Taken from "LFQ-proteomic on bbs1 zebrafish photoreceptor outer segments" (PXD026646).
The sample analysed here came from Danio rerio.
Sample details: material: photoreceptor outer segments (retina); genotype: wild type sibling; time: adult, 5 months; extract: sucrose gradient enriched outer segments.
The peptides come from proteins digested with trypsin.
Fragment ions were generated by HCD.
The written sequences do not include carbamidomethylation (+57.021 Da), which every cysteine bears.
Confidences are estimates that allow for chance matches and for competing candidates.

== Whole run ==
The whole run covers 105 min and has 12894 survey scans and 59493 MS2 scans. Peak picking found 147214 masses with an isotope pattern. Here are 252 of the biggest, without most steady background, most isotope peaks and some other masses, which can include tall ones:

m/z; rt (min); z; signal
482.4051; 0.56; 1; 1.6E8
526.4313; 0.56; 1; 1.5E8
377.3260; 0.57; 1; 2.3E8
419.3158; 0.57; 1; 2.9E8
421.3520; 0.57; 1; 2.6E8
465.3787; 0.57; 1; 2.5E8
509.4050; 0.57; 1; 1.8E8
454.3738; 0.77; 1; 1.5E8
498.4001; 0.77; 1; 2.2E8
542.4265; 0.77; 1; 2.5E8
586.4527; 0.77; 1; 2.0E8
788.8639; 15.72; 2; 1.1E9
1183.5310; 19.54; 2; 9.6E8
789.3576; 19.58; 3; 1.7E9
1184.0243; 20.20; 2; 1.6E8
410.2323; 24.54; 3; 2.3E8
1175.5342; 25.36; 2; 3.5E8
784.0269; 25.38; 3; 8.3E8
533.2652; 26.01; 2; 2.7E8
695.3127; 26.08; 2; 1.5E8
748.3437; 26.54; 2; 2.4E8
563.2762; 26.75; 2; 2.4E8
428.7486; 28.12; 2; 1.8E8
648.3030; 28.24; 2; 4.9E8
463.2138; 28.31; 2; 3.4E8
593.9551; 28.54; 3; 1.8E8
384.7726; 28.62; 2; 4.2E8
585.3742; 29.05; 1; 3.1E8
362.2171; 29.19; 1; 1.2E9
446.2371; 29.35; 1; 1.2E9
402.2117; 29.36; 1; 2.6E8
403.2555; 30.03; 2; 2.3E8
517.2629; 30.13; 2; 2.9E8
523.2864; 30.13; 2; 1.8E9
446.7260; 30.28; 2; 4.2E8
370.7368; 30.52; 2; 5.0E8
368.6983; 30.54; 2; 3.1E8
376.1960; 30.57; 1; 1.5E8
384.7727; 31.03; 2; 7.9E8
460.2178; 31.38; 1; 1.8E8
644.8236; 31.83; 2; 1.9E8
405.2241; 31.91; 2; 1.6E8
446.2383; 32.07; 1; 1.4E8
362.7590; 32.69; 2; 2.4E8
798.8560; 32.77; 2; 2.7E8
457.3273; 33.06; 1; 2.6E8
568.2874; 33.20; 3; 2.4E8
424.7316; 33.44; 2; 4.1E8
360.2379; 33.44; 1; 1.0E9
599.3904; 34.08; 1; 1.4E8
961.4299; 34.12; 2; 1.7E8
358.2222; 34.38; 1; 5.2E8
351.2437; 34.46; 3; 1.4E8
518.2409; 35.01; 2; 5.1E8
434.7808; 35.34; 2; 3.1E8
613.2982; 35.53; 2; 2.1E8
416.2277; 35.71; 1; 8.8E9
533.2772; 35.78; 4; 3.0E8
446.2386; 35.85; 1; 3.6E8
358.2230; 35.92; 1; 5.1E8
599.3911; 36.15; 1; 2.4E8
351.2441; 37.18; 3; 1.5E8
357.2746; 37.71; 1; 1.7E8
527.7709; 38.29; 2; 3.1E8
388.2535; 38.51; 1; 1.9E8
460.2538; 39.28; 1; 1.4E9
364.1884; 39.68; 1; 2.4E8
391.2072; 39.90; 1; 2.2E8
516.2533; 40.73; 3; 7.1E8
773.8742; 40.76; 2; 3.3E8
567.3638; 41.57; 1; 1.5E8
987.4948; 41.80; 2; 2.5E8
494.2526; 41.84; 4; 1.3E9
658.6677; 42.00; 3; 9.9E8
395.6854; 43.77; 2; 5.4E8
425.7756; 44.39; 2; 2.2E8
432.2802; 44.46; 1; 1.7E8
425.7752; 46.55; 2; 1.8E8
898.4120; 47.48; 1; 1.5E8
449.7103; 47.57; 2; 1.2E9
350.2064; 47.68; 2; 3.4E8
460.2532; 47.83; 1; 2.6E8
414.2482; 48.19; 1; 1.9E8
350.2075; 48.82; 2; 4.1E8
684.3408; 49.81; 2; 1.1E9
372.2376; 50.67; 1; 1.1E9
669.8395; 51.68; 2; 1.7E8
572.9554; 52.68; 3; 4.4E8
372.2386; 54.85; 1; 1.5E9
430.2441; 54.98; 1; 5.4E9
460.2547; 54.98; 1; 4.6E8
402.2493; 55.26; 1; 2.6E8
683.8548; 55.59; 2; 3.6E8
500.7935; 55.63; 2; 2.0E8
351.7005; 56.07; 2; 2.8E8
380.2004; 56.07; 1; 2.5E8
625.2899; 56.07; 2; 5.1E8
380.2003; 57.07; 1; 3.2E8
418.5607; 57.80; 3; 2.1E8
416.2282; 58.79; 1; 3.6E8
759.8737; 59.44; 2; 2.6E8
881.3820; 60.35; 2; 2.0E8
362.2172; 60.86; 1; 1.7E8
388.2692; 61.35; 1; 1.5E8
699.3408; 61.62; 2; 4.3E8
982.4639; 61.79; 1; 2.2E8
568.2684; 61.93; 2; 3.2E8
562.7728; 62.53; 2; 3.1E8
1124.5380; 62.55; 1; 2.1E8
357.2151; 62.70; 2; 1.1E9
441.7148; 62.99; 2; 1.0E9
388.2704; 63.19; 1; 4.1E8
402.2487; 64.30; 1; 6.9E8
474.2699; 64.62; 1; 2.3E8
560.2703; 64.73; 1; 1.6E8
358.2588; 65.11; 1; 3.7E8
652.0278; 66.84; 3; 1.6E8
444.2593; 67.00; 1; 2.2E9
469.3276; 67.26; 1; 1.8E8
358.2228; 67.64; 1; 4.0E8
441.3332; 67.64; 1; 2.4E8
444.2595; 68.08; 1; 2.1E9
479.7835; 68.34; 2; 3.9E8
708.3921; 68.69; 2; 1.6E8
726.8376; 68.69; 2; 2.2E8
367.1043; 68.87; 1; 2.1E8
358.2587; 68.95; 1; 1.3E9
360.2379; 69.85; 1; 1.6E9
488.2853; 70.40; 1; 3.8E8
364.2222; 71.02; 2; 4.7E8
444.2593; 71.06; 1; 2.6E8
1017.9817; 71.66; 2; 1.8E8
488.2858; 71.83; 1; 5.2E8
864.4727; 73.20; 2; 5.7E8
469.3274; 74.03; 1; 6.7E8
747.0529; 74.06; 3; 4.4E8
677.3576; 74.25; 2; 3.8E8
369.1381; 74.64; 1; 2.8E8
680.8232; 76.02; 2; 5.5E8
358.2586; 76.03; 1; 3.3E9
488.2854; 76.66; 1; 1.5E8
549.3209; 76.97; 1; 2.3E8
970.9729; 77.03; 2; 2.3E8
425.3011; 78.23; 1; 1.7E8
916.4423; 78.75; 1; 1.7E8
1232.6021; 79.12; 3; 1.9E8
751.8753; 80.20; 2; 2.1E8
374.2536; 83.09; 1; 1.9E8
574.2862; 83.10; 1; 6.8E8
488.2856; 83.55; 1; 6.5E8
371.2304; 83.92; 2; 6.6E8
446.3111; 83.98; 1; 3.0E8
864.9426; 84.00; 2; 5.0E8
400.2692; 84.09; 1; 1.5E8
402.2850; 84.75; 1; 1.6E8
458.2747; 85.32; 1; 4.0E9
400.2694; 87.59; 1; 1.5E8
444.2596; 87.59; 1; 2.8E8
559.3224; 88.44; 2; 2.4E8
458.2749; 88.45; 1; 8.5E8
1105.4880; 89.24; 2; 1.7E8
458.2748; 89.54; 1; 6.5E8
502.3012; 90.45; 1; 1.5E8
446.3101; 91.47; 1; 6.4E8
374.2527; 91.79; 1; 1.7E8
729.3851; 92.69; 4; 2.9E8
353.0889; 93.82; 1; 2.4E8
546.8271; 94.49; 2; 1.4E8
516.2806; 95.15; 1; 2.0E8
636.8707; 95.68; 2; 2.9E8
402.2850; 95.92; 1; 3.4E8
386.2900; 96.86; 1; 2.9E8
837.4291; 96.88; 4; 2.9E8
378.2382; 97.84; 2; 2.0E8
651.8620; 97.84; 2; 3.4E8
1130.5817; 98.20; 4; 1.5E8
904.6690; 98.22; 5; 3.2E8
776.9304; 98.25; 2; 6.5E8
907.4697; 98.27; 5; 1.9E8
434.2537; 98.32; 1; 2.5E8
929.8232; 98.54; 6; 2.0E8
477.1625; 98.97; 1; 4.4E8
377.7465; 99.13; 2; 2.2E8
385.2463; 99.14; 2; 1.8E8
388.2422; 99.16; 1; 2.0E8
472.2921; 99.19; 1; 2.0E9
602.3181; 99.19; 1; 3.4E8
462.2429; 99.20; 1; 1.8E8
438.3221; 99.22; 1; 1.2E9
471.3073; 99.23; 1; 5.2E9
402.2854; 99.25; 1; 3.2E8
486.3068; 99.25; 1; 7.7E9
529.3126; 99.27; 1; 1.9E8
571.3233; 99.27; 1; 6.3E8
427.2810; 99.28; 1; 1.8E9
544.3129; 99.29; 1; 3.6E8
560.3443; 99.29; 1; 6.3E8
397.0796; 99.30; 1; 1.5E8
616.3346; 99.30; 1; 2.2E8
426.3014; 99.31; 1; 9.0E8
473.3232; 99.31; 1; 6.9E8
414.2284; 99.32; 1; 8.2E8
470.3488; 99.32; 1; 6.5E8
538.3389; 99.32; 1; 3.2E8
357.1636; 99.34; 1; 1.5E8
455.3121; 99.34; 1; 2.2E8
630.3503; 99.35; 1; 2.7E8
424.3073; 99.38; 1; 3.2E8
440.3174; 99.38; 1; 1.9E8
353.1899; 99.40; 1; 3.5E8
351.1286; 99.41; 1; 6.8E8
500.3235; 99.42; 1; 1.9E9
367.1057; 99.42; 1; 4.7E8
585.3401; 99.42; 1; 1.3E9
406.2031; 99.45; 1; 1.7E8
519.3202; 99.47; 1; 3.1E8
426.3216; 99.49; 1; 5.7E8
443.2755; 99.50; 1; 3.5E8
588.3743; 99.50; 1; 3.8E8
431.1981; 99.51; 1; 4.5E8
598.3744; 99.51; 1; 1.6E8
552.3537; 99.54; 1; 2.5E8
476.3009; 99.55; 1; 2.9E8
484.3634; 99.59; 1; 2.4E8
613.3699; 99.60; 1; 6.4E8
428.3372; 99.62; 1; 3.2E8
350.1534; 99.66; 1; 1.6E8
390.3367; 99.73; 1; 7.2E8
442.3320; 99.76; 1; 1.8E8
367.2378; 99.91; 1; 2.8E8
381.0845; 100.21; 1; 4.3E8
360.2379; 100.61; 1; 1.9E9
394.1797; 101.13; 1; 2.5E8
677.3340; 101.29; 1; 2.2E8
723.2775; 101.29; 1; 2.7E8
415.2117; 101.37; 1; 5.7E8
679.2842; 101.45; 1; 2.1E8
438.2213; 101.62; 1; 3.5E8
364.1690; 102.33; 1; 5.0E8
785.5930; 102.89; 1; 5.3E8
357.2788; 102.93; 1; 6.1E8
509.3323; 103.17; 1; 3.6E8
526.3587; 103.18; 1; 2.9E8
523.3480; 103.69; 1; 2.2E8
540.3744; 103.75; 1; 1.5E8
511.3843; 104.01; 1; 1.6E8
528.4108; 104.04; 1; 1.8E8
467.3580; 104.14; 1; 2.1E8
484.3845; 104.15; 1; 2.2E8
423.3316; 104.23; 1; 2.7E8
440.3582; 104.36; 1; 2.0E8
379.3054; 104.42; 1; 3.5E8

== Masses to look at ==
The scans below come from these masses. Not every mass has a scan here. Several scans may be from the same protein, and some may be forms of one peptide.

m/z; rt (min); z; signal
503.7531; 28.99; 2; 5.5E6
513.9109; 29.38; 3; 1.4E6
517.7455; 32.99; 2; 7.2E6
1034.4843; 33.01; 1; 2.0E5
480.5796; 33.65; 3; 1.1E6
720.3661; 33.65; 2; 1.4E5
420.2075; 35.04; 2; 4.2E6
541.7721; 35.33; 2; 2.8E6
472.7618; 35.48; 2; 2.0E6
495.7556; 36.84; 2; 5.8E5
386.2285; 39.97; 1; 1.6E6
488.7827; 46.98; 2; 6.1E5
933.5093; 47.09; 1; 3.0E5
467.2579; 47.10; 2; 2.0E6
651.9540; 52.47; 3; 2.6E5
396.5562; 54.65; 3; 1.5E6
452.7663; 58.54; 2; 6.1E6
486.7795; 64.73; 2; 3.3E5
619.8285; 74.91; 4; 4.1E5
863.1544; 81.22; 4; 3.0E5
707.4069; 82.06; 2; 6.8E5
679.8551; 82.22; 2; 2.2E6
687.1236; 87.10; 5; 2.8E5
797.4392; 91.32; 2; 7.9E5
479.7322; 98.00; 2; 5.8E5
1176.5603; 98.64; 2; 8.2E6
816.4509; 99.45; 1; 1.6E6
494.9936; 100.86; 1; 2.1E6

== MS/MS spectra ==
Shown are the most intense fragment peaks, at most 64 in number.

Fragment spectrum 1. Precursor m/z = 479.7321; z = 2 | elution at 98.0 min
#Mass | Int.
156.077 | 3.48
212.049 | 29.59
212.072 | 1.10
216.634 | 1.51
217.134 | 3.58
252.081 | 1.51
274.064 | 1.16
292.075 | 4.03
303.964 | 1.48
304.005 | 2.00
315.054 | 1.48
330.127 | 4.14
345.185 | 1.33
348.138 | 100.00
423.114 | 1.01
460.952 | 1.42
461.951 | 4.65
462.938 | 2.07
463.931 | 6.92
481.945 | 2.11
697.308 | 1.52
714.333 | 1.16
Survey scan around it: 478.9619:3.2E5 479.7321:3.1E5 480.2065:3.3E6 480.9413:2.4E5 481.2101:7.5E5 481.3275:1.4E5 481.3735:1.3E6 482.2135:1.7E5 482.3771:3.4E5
Annotation:
714.33  y5
697.31  b5
217.13  a2
Putative IDs:
#1 LMHEWSR (prob. 0.55)

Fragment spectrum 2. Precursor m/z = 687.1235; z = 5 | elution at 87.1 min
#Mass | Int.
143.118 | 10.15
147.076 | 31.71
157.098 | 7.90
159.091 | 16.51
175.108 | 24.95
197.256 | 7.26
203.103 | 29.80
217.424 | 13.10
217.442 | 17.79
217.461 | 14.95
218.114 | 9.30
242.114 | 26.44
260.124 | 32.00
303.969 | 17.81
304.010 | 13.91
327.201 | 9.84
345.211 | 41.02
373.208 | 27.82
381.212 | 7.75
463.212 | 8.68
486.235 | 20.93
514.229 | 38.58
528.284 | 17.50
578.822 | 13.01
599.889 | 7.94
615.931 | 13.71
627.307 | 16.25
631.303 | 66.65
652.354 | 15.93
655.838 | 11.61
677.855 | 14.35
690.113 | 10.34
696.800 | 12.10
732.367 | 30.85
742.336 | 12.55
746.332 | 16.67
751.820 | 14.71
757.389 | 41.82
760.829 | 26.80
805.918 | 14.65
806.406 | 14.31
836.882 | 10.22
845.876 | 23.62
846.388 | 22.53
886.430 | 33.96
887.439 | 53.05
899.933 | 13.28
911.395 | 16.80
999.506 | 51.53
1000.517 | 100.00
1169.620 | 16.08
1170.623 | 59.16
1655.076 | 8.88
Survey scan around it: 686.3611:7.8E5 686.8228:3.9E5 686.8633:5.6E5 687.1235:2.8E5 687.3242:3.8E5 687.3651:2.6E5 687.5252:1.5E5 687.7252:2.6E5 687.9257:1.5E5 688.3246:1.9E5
Annotation:
757.39  y6
578.82  y10(2+)
652.35  y11(2+) +F
732.37  y12(2+) +C
805.92  y13(2+) +F
899.93  y15(2+) +GM
696.80  b12(2+)
760.83  b13(2+) +Q
845.88  b15(2+) +IG
911.40  b16(2+) +M
751.82  b13-H2O(2+)
836.88  b15-H2O(2+)
159.09  imm(W)
Putative IDs:
#1 EGSTHNWQHVTDQIGMFCFTGLKPEQVER (prob. 0.90)
Probable second peptide in the scan: TTGIIETQFSFK, 2+, precursor 686.36. Ions: b2 203.10, b3 260.12, b4 373.21, y3 381.21, y4 528.28, y7 886.43, y10 1169.62

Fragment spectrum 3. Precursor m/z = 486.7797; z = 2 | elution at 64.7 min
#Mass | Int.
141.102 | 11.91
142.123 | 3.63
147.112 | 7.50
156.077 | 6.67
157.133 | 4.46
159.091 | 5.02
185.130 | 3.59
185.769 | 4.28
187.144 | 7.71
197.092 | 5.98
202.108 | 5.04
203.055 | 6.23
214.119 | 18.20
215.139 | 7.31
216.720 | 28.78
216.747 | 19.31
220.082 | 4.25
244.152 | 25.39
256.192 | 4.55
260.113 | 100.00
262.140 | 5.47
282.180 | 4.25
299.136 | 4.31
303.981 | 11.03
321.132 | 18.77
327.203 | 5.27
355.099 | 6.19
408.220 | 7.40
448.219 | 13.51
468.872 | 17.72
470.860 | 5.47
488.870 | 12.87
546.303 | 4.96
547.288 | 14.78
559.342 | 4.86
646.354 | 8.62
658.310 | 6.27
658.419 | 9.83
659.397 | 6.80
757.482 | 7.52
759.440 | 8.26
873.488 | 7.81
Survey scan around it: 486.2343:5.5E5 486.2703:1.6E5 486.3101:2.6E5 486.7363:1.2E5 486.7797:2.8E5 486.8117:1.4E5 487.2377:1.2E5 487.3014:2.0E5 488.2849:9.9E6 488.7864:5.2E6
Annotation:
147.11  y1 +K
262.14  y2 +D
448.22  y3 +W
547.29  y4 +V
646.35  y5 +V
759.44  y6 +I
873.49  y7 +N
214.12  b2 +VN
327.20  b3 +I
197.09  b2-NH3
159.09  imm(W)
Putative IDs:
#1 VNIVVWDK (prob. 0.99)

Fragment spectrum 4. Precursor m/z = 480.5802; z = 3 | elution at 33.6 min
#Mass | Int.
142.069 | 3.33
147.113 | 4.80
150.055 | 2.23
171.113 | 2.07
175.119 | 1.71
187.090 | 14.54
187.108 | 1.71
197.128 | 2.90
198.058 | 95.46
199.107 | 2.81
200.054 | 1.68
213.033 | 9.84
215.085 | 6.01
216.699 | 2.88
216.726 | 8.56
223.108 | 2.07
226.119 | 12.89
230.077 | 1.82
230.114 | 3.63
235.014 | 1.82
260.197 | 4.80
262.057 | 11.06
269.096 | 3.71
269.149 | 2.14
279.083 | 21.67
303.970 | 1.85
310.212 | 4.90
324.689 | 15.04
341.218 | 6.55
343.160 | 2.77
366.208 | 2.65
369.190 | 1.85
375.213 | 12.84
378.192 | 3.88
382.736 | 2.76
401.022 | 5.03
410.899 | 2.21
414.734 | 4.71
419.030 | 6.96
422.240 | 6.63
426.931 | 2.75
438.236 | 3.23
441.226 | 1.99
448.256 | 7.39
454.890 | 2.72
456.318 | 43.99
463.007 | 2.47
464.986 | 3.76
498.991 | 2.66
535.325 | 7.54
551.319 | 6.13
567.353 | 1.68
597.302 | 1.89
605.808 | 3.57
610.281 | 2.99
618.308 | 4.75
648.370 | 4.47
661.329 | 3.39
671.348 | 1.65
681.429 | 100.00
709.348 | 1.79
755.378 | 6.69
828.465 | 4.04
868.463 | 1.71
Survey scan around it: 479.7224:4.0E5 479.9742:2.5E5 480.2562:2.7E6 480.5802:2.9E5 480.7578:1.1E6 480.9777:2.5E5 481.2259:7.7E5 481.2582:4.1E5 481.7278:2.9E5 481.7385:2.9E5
Annotation:
175.12  y1 +R
755.38  y6
378.19  y6(2+)
868.46  y7 +L
605.81  y10(2+) +NDL
230.11  b2 +TQ
369.19  y6-H2O(2+)
597.30  y10-NH3(2+)
661.33  y11-NH3(2+)
Putative IDs:
#1 TQNDLLHTENVR (prob. 0.90)

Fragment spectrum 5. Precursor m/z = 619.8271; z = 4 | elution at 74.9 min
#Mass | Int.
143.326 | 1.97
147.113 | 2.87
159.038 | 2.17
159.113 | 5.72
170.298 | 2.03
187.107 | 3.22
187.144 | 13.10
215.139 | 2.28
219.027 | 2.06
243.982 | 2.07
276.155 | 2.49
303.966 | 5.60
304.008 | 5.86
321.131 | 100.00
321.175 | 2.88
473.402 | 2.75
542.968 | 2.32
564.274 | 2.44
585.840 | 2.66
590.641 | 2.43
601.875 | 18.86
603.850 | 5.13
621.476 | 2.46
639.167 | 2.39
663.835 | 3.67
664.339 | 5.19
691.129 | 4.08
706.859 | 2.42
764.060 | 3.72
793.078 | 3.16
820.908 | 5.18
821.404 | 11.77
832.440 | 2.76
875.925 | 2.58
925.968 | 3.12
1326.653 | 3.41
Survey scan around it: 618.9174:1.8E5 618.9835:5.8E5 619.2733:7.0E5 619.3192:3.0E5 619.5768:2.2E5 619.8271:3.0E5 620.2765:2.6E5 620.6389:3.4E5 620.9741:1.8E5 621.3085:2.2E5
Annotation:
147.11  y1 +K
276.16  y2 +E
1326.65  y11
663.84  y11(2+)
875.93  y15(2+)
187.11  b2 +VS
159.11  a2
664.34  y11(2+) M+1
Putative IDs:
#1 VSGPSVVVHTSVPFGIQHLEEEK selected as M+1 (prob. 0.60)

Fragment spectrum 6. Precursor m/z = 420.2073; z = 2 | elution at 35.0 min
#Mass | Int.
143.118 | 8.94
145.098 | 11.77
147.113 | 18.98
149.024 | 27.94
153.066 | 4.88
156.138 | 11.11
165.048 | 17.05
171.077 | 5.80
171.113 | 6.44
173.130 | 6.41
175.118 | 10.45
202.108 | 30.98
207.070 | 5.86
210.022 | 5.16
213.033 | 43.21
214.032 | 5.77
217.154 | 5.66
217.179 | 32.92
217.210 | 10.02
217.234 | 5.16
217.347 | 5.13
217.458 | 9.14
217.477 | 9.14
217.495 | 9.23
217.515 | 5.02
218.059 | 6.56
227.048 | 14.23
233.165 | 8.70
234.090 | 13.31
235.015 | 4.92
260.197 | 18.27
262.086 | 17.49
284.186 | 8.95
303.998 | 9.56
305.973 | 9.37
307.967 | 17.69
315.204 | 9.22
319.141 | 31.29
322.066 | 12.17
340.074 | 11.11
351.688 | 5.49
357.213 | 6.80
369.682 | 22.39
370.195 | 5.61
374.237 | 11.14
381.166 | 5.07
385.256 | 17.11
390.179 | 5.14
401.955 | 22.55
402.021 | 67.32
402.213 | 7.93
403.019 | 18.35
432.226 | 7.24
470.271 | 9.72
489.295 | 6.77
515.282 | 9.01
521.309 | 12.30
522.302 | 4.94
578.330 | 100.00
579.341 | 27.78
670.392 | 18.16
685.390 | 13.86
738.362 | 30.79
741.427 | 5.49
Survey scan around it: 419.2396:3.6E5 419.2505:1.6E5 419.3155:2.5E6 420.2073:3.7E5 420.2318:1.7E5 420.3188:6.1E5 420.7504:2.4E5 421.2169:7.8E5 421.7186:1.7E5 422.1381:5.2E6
Annotation:
147.11  y1 +K
260.20  y2 +L
374.24  y3 +N
521.31  y4 +F
578.33  y5 +G
738.36  y6 +C
369.68  y6(2+)
262.09  b2 +TC
357.21  y3-NH3
234.09  a2
319.14  GFN internal
432.23  GFNL internal
Putative IDs:
#1 TCGFNLK (prob. 0.99)

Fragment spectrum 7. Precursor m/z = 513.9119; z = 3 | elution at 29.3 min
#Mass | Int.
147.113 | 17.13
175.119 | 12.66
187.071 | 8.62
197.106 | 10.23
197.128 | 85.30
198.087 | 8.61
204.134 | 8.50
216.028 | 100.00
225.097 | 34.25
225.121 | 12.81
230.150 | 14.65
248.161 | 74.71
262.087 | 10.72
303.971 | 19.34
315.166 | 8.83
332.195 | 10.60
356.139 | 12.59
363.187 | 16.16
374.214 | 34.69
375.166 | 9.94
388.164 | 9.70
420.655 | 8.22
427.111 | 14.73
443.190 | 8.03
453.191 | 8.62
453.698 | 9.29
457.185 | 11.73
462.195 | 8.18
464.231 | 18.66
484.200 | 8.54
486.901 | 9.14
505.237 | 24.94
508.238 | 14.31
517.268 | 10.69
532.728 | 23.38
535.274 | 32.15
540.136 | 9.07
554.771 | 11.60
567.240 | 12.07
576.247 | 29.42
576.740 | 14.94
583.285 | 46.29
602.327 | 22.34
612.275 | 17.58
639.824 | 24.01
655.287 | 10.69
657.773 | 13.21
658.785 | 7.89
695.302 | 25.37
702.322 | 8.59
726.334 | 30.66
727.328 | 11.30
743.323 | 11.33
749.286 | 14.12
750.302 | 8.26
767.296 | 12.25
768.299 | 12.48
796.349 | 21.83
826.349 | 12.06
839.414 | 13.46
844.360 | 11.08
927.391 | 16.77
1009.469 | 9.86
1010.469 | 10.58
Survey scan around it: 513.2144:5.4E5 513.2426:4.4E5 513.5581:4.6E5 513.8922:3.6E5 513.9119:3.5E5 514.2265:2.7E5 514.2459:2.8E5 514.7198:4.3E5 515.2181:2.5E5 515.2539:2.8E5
Annotation:
147.11  y1 +K
204.13  y2 +G
332.20  y3 +Q
1009.47  y9
505.24  y9(2+)
554.77  y10(2+) +V
583.29  y11(2+) +G
639.82  y12(2+) +L
262.09  b2 +M(+15.99)N
375.17  b3 +L
315.17  y3-NH3
198.09  b2-CH4SO
508.24  precursor-NH3(3+)
1010.47  y9 M+1
Putative IDs:
#1 M(+15.99)NLGVGAYRDDQGK (prob. 0.99)

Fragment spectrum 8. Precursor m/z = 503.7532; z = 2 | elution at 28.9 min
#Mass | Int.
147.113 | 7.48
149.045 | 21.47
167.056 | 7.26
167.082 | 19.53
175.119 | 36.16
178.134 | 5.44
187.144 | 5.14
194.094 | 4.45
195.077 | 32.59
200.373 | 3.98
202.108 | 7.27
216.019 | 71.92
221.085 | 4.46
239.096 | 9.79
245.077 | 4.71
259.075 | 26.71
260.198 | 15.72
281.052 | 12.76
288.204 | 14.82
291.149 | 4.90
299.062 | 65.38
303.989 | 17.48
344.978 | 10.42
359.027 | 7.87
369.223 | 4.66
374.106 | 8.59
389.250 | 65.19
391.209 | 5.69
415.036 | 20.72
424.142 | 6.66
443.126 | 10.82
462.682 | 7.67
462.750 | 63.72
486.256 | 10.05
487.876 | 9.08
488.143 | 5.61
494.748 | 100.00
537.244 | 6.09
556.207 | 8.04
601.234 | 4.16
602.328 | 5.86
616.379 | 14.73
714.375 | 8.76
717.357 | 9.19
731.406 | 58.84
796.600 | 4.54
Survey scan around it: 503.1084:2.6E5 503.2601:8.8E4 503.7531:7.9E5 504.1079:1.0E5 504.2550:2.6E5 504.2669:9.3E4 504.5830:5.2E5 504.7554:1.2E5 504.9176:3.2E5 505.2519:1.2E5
Annotation:
175.12  y1 +R
288.20  y2 +I
389.25  y3 +T
616.38  y5 +NI
731.41  y6 +D
714.38  y6-NH3
259.08  b2-NH3
374.11  b3-NH3
488.14  b4-NH3
601.23  b5-NH3
494.75  precursor-H2O(2+)
Putative IDs:
#1 QM(+15.99)DNITIR (prob. 0.99)

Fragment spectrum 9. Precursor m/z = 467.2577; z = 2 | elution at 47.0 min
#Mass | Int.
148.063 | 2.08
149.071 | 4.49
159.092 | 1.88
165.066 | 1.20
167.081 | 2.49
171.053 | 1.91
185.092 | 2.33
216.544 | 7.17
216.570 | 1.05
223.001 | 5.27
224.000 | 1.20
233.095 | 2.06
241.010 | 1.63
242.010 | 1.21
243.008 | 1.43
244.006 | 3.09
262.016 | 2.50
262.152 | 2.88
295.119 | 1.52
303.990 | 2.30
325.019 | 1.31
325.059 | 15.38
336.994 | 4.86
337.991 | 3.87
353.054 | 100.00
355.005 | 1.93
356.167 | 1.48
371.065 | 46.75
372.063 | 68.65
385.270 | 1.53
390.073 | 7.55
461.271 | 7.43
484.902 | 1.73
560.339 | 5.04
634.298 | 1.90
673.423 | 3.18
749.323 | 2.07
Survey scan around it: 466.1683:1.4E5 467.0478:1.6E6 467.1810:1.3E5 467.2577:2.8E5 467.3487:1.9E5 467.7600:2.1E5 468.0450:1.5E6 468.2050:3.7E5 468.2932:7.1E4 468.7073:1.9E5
Annotation:
461.27  y4
560.34  y5 +V
673.42  y6 +L
356.17  b3-H2O
233.10  a2
Putative IDs:
#1 EMLVSNLK (prob. 0.90)

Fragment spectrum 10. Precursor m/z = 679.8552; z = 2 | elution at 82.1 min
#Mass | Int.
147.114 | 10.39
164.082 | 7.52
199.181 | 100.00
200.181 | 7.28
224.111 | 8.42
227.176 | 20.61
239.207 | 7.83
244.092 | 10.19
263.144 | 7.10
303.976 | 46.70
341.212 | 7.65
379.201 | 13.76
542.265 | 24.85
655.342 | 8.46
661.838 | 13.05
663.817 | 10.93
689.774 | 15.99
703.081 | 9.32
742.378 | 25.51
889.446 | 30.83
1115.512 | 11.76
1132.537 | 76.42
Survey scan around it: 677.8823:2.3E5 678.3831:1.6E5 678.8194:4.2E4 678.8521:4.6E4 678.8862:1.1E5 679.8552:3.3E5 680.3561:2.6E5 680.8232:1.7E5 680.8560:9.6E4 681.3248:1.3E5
Annotation:
147.11  y1 +K
379.20  y3 +MT
542.27  y4 +Y
655.34  y5 +I
742.38  y6 +S
889.45  y7 +F
1132.54  y9 +NE
227.18  b2 +LI
341.21  b3 +N
1115.51  y9-NH3
199.18  a2
244.09  NE internal
Putative IDs:
#1 LINEFSIYMTK (prob. 0.99)

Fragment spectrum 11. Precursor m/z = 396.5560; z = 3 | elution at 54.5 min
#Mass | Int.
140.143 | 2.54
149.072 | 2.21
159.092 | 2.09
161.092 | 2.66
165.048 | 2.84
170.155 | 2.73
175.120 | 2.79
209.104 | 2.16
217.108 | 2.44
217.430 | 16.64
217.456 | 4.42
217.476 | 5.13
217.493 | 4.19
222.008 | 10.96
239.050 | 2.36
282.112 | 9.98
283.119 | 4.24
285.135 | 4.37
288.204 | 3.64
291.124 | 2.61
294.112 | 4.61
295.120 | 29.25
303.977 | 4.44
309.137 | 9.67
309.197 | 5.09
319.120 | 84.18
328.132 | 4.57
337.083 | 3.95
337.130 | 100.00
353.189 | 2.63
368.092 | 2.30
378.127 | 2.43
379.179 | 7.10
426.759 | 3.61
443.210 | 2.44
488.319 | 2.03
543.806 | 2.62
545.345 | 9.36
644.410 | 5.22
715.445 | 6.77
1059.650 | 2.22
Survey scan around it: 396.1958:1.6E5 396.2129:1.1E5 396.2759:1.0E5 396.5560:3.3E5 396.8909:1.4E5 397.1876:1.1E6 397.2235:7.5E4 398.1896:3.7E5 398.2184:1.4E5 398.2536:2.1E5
Annotation:
175.12  y1 +R
288.20  y2 +L
488.32  y4 +SI
545.35  y5 +G
644.41  y6 +V
715.45  y7 +A
426.76  y8(2+) +H
543.81  y10(2+) +SF
161.09  a2
Putative IDs:
#1 TSFHAVGSILR (prob. 0.90)

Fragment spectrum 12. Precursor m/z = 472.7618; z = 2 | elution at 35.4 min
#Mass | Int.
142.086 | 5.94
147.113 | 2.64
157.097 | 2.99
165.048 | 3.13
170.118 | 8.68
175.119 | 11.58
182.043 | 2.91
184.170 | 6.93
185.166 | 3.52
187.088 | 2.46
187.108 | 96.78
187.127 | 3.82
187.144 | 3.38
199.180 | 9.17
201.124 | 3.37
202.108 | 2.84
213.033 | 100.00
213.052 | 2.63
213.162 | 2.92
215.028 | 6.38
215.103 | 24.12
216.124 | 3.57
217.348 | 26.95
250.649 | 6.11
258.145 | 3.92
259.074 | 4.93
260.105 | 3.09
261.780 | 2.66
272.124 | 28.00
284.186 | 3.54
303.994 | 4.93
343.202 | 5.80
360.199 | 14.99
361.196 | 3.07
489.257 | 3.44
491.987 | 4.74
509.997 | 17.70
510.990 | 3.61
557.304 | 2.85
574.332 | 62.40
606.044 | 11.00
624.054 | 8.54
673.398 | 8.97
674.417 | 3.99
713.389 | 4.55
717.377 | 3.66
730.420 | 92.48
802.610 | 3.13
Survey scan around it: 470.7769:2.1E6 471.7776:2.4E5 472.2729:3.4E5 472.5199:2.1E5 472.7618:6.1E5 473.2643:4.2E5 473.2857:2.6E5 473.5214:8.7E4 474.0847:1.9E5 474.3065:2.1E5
Annotation:
175.12  y1 +R
360.20  y3 +GQ
574.33  y5 +TL
673.40  y6 +V
730.42  y7 +G
215.10  b2 +DV
272.12  b3 +G
557.30  y5-NH3
713.39  y7-NH3
187.11  a2
157.10  VG internal
201.12  VT internal
258.15  GVT internal
Putative IDs:
#1 DVGVTLGQR (prob. 0.99)

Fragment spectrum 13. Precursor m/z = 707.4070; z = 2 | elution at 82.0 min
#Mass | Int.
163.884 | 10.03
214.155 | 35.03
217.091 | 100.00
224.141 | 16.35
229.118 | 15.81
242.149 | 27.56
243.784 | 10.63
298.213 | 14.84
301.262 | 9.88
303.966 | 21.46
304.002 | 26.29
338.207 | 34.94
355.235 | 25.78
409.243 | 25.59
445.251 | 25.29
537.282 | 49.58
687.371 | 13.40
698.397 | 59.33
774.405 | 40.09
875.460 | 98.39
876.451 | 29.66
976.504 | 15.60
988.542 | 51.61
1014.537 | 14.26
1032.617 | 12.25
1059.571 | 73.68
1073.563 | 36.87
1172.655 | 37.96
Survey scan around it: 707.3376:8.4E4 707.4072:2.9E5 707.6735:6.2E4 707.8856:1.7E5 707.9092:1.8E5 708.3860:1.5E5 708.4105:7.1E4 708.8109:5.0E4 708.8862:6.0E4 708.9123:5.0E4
Annotation:
445.25  y4
687.37  y6 +EL
774.41  y7 +S
875.46  y8 +T
988.54  y9 +L
1059.57  y10 +A
1172.66  y11 +L
242.15  b2 +QL
355.24  b3 +L
224.14  b2-H2O
338.21  b3-NH3
409.24  b4-NH3
214.16  a2
698.40  precursor-H2O(2+)
298.21  LLA internal
Putative IDs:
#1 QLLALTSELAQAR (prob. 0.99)

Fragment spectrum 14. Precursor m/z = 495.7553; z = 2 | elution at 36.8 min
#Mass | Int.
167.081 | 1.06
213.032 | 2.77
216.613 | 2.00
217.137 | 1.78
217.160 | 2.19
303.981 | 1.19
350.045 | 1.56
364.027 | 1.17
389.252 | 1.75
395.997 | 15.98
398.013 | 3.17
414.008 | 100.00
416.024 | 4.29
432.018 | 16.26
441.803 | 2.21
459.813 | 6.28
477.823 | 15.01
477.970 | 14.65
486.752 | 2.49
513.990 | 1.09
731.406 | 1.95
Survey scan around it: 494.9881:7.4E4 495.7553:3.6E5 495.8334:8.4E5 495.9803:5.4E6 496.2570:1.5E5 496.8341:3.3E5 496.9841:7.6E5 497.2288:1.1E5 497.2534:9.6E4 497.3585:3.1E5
Annotation:
389.25  y3 +TIR
731.41  y6 +DNI
486.75  precursor-H2O(2+)
Putative IDs:
#1 QMDNITIR (prob. 0.90)

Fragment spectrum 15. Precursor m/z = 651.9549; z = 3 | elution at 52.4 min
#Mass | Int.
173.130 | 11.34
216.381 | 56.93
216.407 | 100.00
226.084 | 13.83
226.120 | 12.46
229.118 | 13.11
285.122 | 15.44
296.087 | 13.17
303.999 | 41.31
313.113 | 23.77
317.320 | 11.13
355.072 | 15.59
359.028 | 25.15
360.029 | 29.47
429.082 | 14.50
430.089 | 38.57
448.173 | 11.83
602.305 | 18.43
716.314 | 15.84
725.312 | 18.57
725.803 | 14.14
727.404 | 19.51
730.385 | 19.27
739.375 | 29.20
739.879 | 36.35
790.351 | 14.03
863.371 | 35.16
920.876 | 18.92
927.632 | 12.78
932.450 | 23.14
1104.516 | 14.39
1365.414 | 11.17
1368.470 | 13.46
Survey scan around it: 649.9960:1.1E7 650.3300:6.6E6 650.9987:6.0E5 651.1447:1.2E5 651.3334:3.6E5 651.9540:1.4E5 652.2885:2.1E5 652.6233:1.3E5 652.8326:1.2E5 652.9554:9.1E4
Annotation:
932.45  y8
725.31  y12(2+)
863.37  y14(2+) +FE
920.88  y15(2+) +D
229.12  b2 +ID
716.31  y12-H2O(2+)
Putative IDs:
#1 IDFEECDIAADEENRK (prob. 0.90)

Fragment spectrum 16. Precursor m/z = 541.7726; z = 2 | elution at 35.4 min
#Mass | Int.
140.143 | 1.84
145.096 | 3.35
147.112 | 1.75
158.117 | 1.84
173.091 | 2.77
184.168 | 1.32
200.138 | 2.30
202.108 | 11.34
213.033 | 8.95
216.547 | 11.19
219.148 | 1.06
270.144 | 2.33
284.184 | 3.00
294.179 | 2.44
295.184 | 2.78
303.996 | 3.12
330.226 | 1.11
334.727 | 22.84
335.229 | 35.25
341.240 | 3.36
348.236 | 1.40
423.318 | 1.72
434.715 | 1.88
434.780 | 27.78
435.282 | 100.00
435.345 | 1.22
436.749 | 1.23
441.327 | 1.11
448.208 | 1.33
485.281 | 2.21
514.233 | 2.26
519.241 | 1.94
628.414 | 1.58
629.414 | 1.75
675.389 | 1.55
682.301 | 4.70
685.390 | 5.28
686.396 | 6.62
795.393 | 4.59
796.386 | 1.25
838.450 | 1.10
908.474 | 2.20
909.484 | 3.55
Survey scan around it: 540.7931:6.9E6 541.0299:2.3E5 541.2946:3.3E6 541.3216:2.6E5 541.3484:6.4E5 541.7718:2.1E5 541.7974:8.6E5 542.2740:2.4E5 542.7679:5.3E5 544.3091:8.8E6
Annotation:
147.11  y1 +K
448.21  y4 +GED
519.24  y5 +A
682.30  y6 +Y
795.39  y7 +L
908.47  y8 +I
270.14  b3-H2O
Putative IDs:
#1 SSILYAGEDK (prob. 0.90)

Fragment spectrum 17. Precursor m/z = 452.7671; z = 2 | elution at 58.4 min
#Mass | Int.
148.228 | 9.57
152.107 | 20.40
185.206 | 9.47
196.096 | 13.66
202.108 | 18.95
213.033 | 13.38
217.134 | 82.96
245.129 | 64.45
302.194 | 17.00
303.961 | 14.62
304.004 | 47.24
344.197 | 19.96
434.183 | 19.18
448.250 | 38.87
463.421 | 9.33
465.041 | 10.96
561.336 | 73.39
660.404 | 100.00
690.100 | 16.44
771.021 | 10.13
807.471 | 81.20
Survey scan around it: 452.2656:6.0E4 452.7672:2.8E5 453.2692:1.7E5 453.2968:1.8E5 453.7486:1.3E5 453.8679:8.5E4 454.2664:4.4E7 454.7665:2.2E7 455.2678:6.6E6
Annotation:
448.25  y4
561.34  y5 +L
660.40  y6 +V
807.47  y7 +F
245.13  b2 +PF
344.20  b3 +V
217.13  a2
Putative IDs:
#1 PFVLSSVR (prob. 0.99)

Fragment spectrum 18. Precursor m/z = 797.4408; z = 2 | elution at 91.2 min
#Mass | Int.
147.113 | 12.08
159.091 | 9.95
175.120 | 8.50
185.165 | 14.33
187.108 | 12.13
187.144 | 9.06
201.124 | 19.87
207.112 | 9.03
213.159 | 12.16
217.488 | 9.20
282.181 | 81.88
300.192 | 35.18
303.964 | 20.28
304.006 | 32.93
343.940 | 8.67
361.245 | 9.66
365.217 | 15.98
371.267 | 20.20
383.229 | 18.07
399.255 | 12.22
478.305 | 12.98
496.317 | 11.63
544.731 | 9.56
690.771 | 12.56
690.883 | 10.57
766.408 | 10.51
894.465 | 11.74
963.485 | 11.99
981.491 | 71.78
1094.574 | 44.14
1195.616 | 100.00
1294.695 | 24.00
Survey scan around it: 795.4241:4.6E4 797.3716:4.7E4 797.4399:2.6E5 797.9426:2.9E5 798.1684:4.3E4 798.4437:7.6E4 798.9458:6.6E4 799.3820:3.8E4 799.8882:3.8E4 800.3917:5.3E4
Annotation:
147.11  y1 +K
361.25  y3 +TI
766.41  y6 +EEF
894.47  y7 +Q
981.49  y8 +S
1094.57  y9 +L
1195.62  y10 +T
1294.70  y11 +V
187.11  b2 +VS
300.19  b3 +L
399.26  b4 +V
963.49  y8-H2O
282.18  b3-H2O
371.27  a4
185.17  LV-CO internal
201.12  SL internal
213.16  LV internal
Putative IDs:
#1 VSLVTLSQEEFTIK (prob. 0.99)

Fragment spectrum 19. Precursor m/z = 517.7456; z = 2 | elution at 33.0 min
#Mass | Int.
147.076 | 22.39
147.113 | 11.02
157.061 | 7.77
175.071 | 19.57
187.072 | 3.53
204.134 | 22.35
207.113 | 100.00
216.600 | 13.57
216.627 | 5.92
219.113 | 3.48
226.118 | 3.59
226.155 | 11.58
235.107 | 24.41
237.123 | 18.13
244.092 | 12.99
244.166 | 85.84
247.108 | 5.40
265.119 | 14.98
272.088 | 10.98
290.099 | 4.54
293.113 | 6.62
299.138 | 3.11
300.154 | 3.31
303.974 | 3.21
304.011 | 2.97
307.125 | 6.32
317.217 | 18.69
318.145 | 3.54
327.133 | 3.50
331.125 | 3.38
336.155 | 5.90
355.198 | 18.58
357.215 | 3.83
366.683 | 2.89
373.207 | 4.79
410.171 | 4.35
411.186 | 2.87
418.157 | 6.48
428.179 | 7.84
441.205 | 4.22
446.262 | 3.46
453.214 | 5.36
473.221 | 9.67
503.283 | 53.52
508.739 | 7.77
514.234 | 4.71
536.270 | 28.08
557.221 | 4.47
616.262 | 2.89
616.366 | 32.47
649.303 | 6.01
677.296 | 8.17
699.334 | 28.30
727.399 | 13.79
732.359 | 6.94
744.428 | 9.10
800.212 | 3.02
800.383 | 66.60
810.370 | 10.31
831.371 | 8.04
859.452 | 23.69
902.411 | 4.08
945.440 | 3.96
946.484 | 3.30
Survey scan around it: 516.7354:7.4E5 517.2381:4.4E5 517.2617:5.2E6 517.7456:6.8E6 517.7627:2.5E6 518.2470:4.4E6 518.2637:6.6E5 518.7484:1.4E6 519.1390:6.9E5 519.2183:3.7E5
Annotation:
147.11  y1 +K
244.17  y2 +P
373.21  y3 +E
536.27  y4 +Y
699.33  y5 +Y
800.38  y6 +T
235.11  b2 +AY
336.16  b3 +T
226.16  y2-H2O
355.20  y3-H2O
945.44  y7-H2O
473.22  y7-H2O(2+)
318.15  b3-H2O
207.11  a2
508.74  precursor-H2O(2+)
237.12  YT-CO internal
247.11  YT-H2O internal
265.12  YT internal
293.11  YE internal
299.14  YY-CO internal
327.13  YY internal
410.17  YTY-H2O internal
428.18  YTY internal
557.22  TYYE internal
Putative IDs:
#1 AYTYYEPK (prob. 0.99)

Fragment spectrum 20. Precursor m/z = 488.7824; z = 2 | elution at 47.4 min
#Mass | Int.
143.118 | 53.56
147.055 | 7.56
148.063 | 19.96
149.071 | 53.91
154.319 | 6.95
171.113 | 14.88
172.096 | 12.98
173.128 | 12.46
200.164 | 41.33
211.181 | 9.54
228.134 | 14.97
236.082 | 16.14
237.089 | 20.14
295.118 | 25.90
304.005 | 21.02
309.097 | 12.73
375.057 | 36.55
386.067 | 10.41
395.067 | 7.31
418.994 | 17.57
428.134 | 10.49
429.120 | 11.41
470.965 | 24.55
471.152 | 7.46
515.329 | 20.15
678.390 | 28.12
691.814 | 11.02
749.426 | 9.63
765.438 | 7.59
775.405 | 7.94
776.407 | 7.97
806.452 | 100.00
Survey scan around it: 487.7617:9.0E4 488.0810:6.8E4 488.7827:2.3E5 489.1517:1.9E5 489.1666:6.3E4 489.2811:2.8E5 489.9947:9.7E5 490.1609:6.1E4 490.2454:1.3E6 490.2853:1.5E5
Annotation:
678.39  y5
749.43  y6 +A
806.45  y7 +G
171.11  b2 +GL
228.13  b3 +G
143.12  a2
Putative IDs:
#1 GLGAVLYQR (prob. 0.45)

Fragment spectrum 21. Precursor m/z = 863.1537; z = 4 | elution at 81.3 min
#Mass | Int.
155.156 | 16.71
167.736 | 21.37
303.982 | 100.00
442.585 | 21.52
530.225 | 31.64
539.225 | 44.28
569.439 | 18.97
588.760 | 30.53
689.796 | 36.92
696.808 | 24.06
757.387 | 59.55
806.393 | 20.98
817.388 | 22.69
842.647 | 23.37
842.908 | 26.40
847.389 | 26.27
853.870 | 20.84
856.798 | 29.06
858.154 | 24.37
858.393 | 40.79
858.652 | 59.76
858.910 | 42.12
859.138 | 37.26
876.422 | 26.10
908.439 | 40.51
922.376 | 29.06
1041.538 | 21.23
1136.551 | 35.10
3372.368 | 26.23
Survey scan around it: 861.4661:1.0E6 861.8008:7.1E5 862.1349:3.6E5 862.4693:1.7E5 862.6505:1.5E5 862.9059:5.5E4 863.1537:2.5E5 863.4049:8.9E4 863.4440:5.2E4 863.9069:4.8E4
Annotation:
757.39  y6
1136.55  y19(2+)
539.23  b9(2+)
588.76  b10(2+) +V
696.81  b12(2+) +TD
922.38  b8-H2O
530.23  b9-H2O(2+)
858.15  precursor-H2O(4+)
858.39  precursor-NH3(4+)
Putative IDs:
#1 EGSTHNWQHVTDQIGM(+15.99)FCFTGLKPEQVER selected as M+2 (prob. 0.60)

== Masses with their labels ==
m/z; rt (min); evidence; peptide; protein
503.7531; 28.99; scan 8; QM(+15.99)DNITIR; ntm
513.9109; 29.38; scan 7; M(+15.99)NLGVGAYRDDQGK; got2a
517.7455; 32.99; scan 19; AYTYYEPK; got2a
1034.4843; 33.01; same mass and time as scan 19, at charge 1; AYTYYEPK; got2a
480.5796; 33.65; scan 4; TQNDLLHTENVR; ezrb
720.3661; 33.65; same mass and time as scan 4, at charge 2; TQNDLLHTENVR; ezrb
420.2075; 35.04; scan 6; TCGFNLK; got2a
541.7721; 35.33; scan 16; SSILYAGEDK; ntm
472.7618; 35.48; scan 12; DVGVTLGQR; ntm
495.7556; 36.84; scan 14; QMDNITIR; ntm
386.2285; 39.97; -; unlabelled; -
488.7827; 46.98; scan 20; GLGAVLYQR (only a guess); Uncharacterized protein (A0AC58JPS3), if the peptide is right
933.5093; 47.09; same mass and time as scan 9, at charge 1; EMLVSNLK; got2a
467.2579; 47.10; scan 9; EMLVSNLK; got2a
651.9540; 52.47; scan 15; IDFEECDIAADEENRK; sh3bgrl
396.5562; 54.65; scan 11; TSFHAVGSILR; slc25a11
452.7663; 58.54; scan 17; PFVLSSVR; got2a
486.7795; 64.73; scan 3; VNIVVWDK; rnls
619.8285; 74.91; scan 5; VSGPSVVVHTSVPFGIQHLEEEK selected as M+1 (uncertain); rnls, if the peptide is right
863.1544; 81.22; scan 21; EGSTHNWQHVTDQIGM(+15.99)FCFTGLKPEQVER selected as M+2 (uncertain); got2a, if the peptide is right
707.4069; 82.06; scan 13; QLLALTSELAQAR; ezrb
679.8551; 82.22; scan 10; LINEFSIYMTK; got2a
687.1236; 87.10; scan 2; EGSTHNWQHVTDQIGMFCFTGLKPEQVER; got2a
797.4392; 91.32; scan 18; VSLVTLSQEEFTIK; ntm
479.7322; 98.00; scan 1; LMHEWSR (uncertain); Uncharacterized protein (A0AC58JPS3), if the peptide is right
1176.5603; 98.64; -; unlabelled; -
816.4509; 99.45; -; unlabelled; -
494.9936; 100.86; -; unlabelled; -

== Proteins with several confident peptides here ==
- Scans 2, 6, 7, 9, 10, 17 and 19: 7 peptides of Aspartate aminotransferase, mitochondrial (got2a, Q7SYK7). These scans cover residues 58-79, 176-190, 354-361 and 363-402 of its 428 residues. Scan 21 may belong here too.
- Scans 4 and 13: 2 peptides of Ezrin b isoform X1 (ezrb, A0AC58I3R5). These scans cover residues 527-539 and 545-556 of its 583 residues.
- Scans 8, 12, 14, 16 and 18: 4 peptides of Neurotrimin (ntm, E7FH58). These scans cover residues 36-43, 67-76, 83-96 and 224-232 of its 375 residues.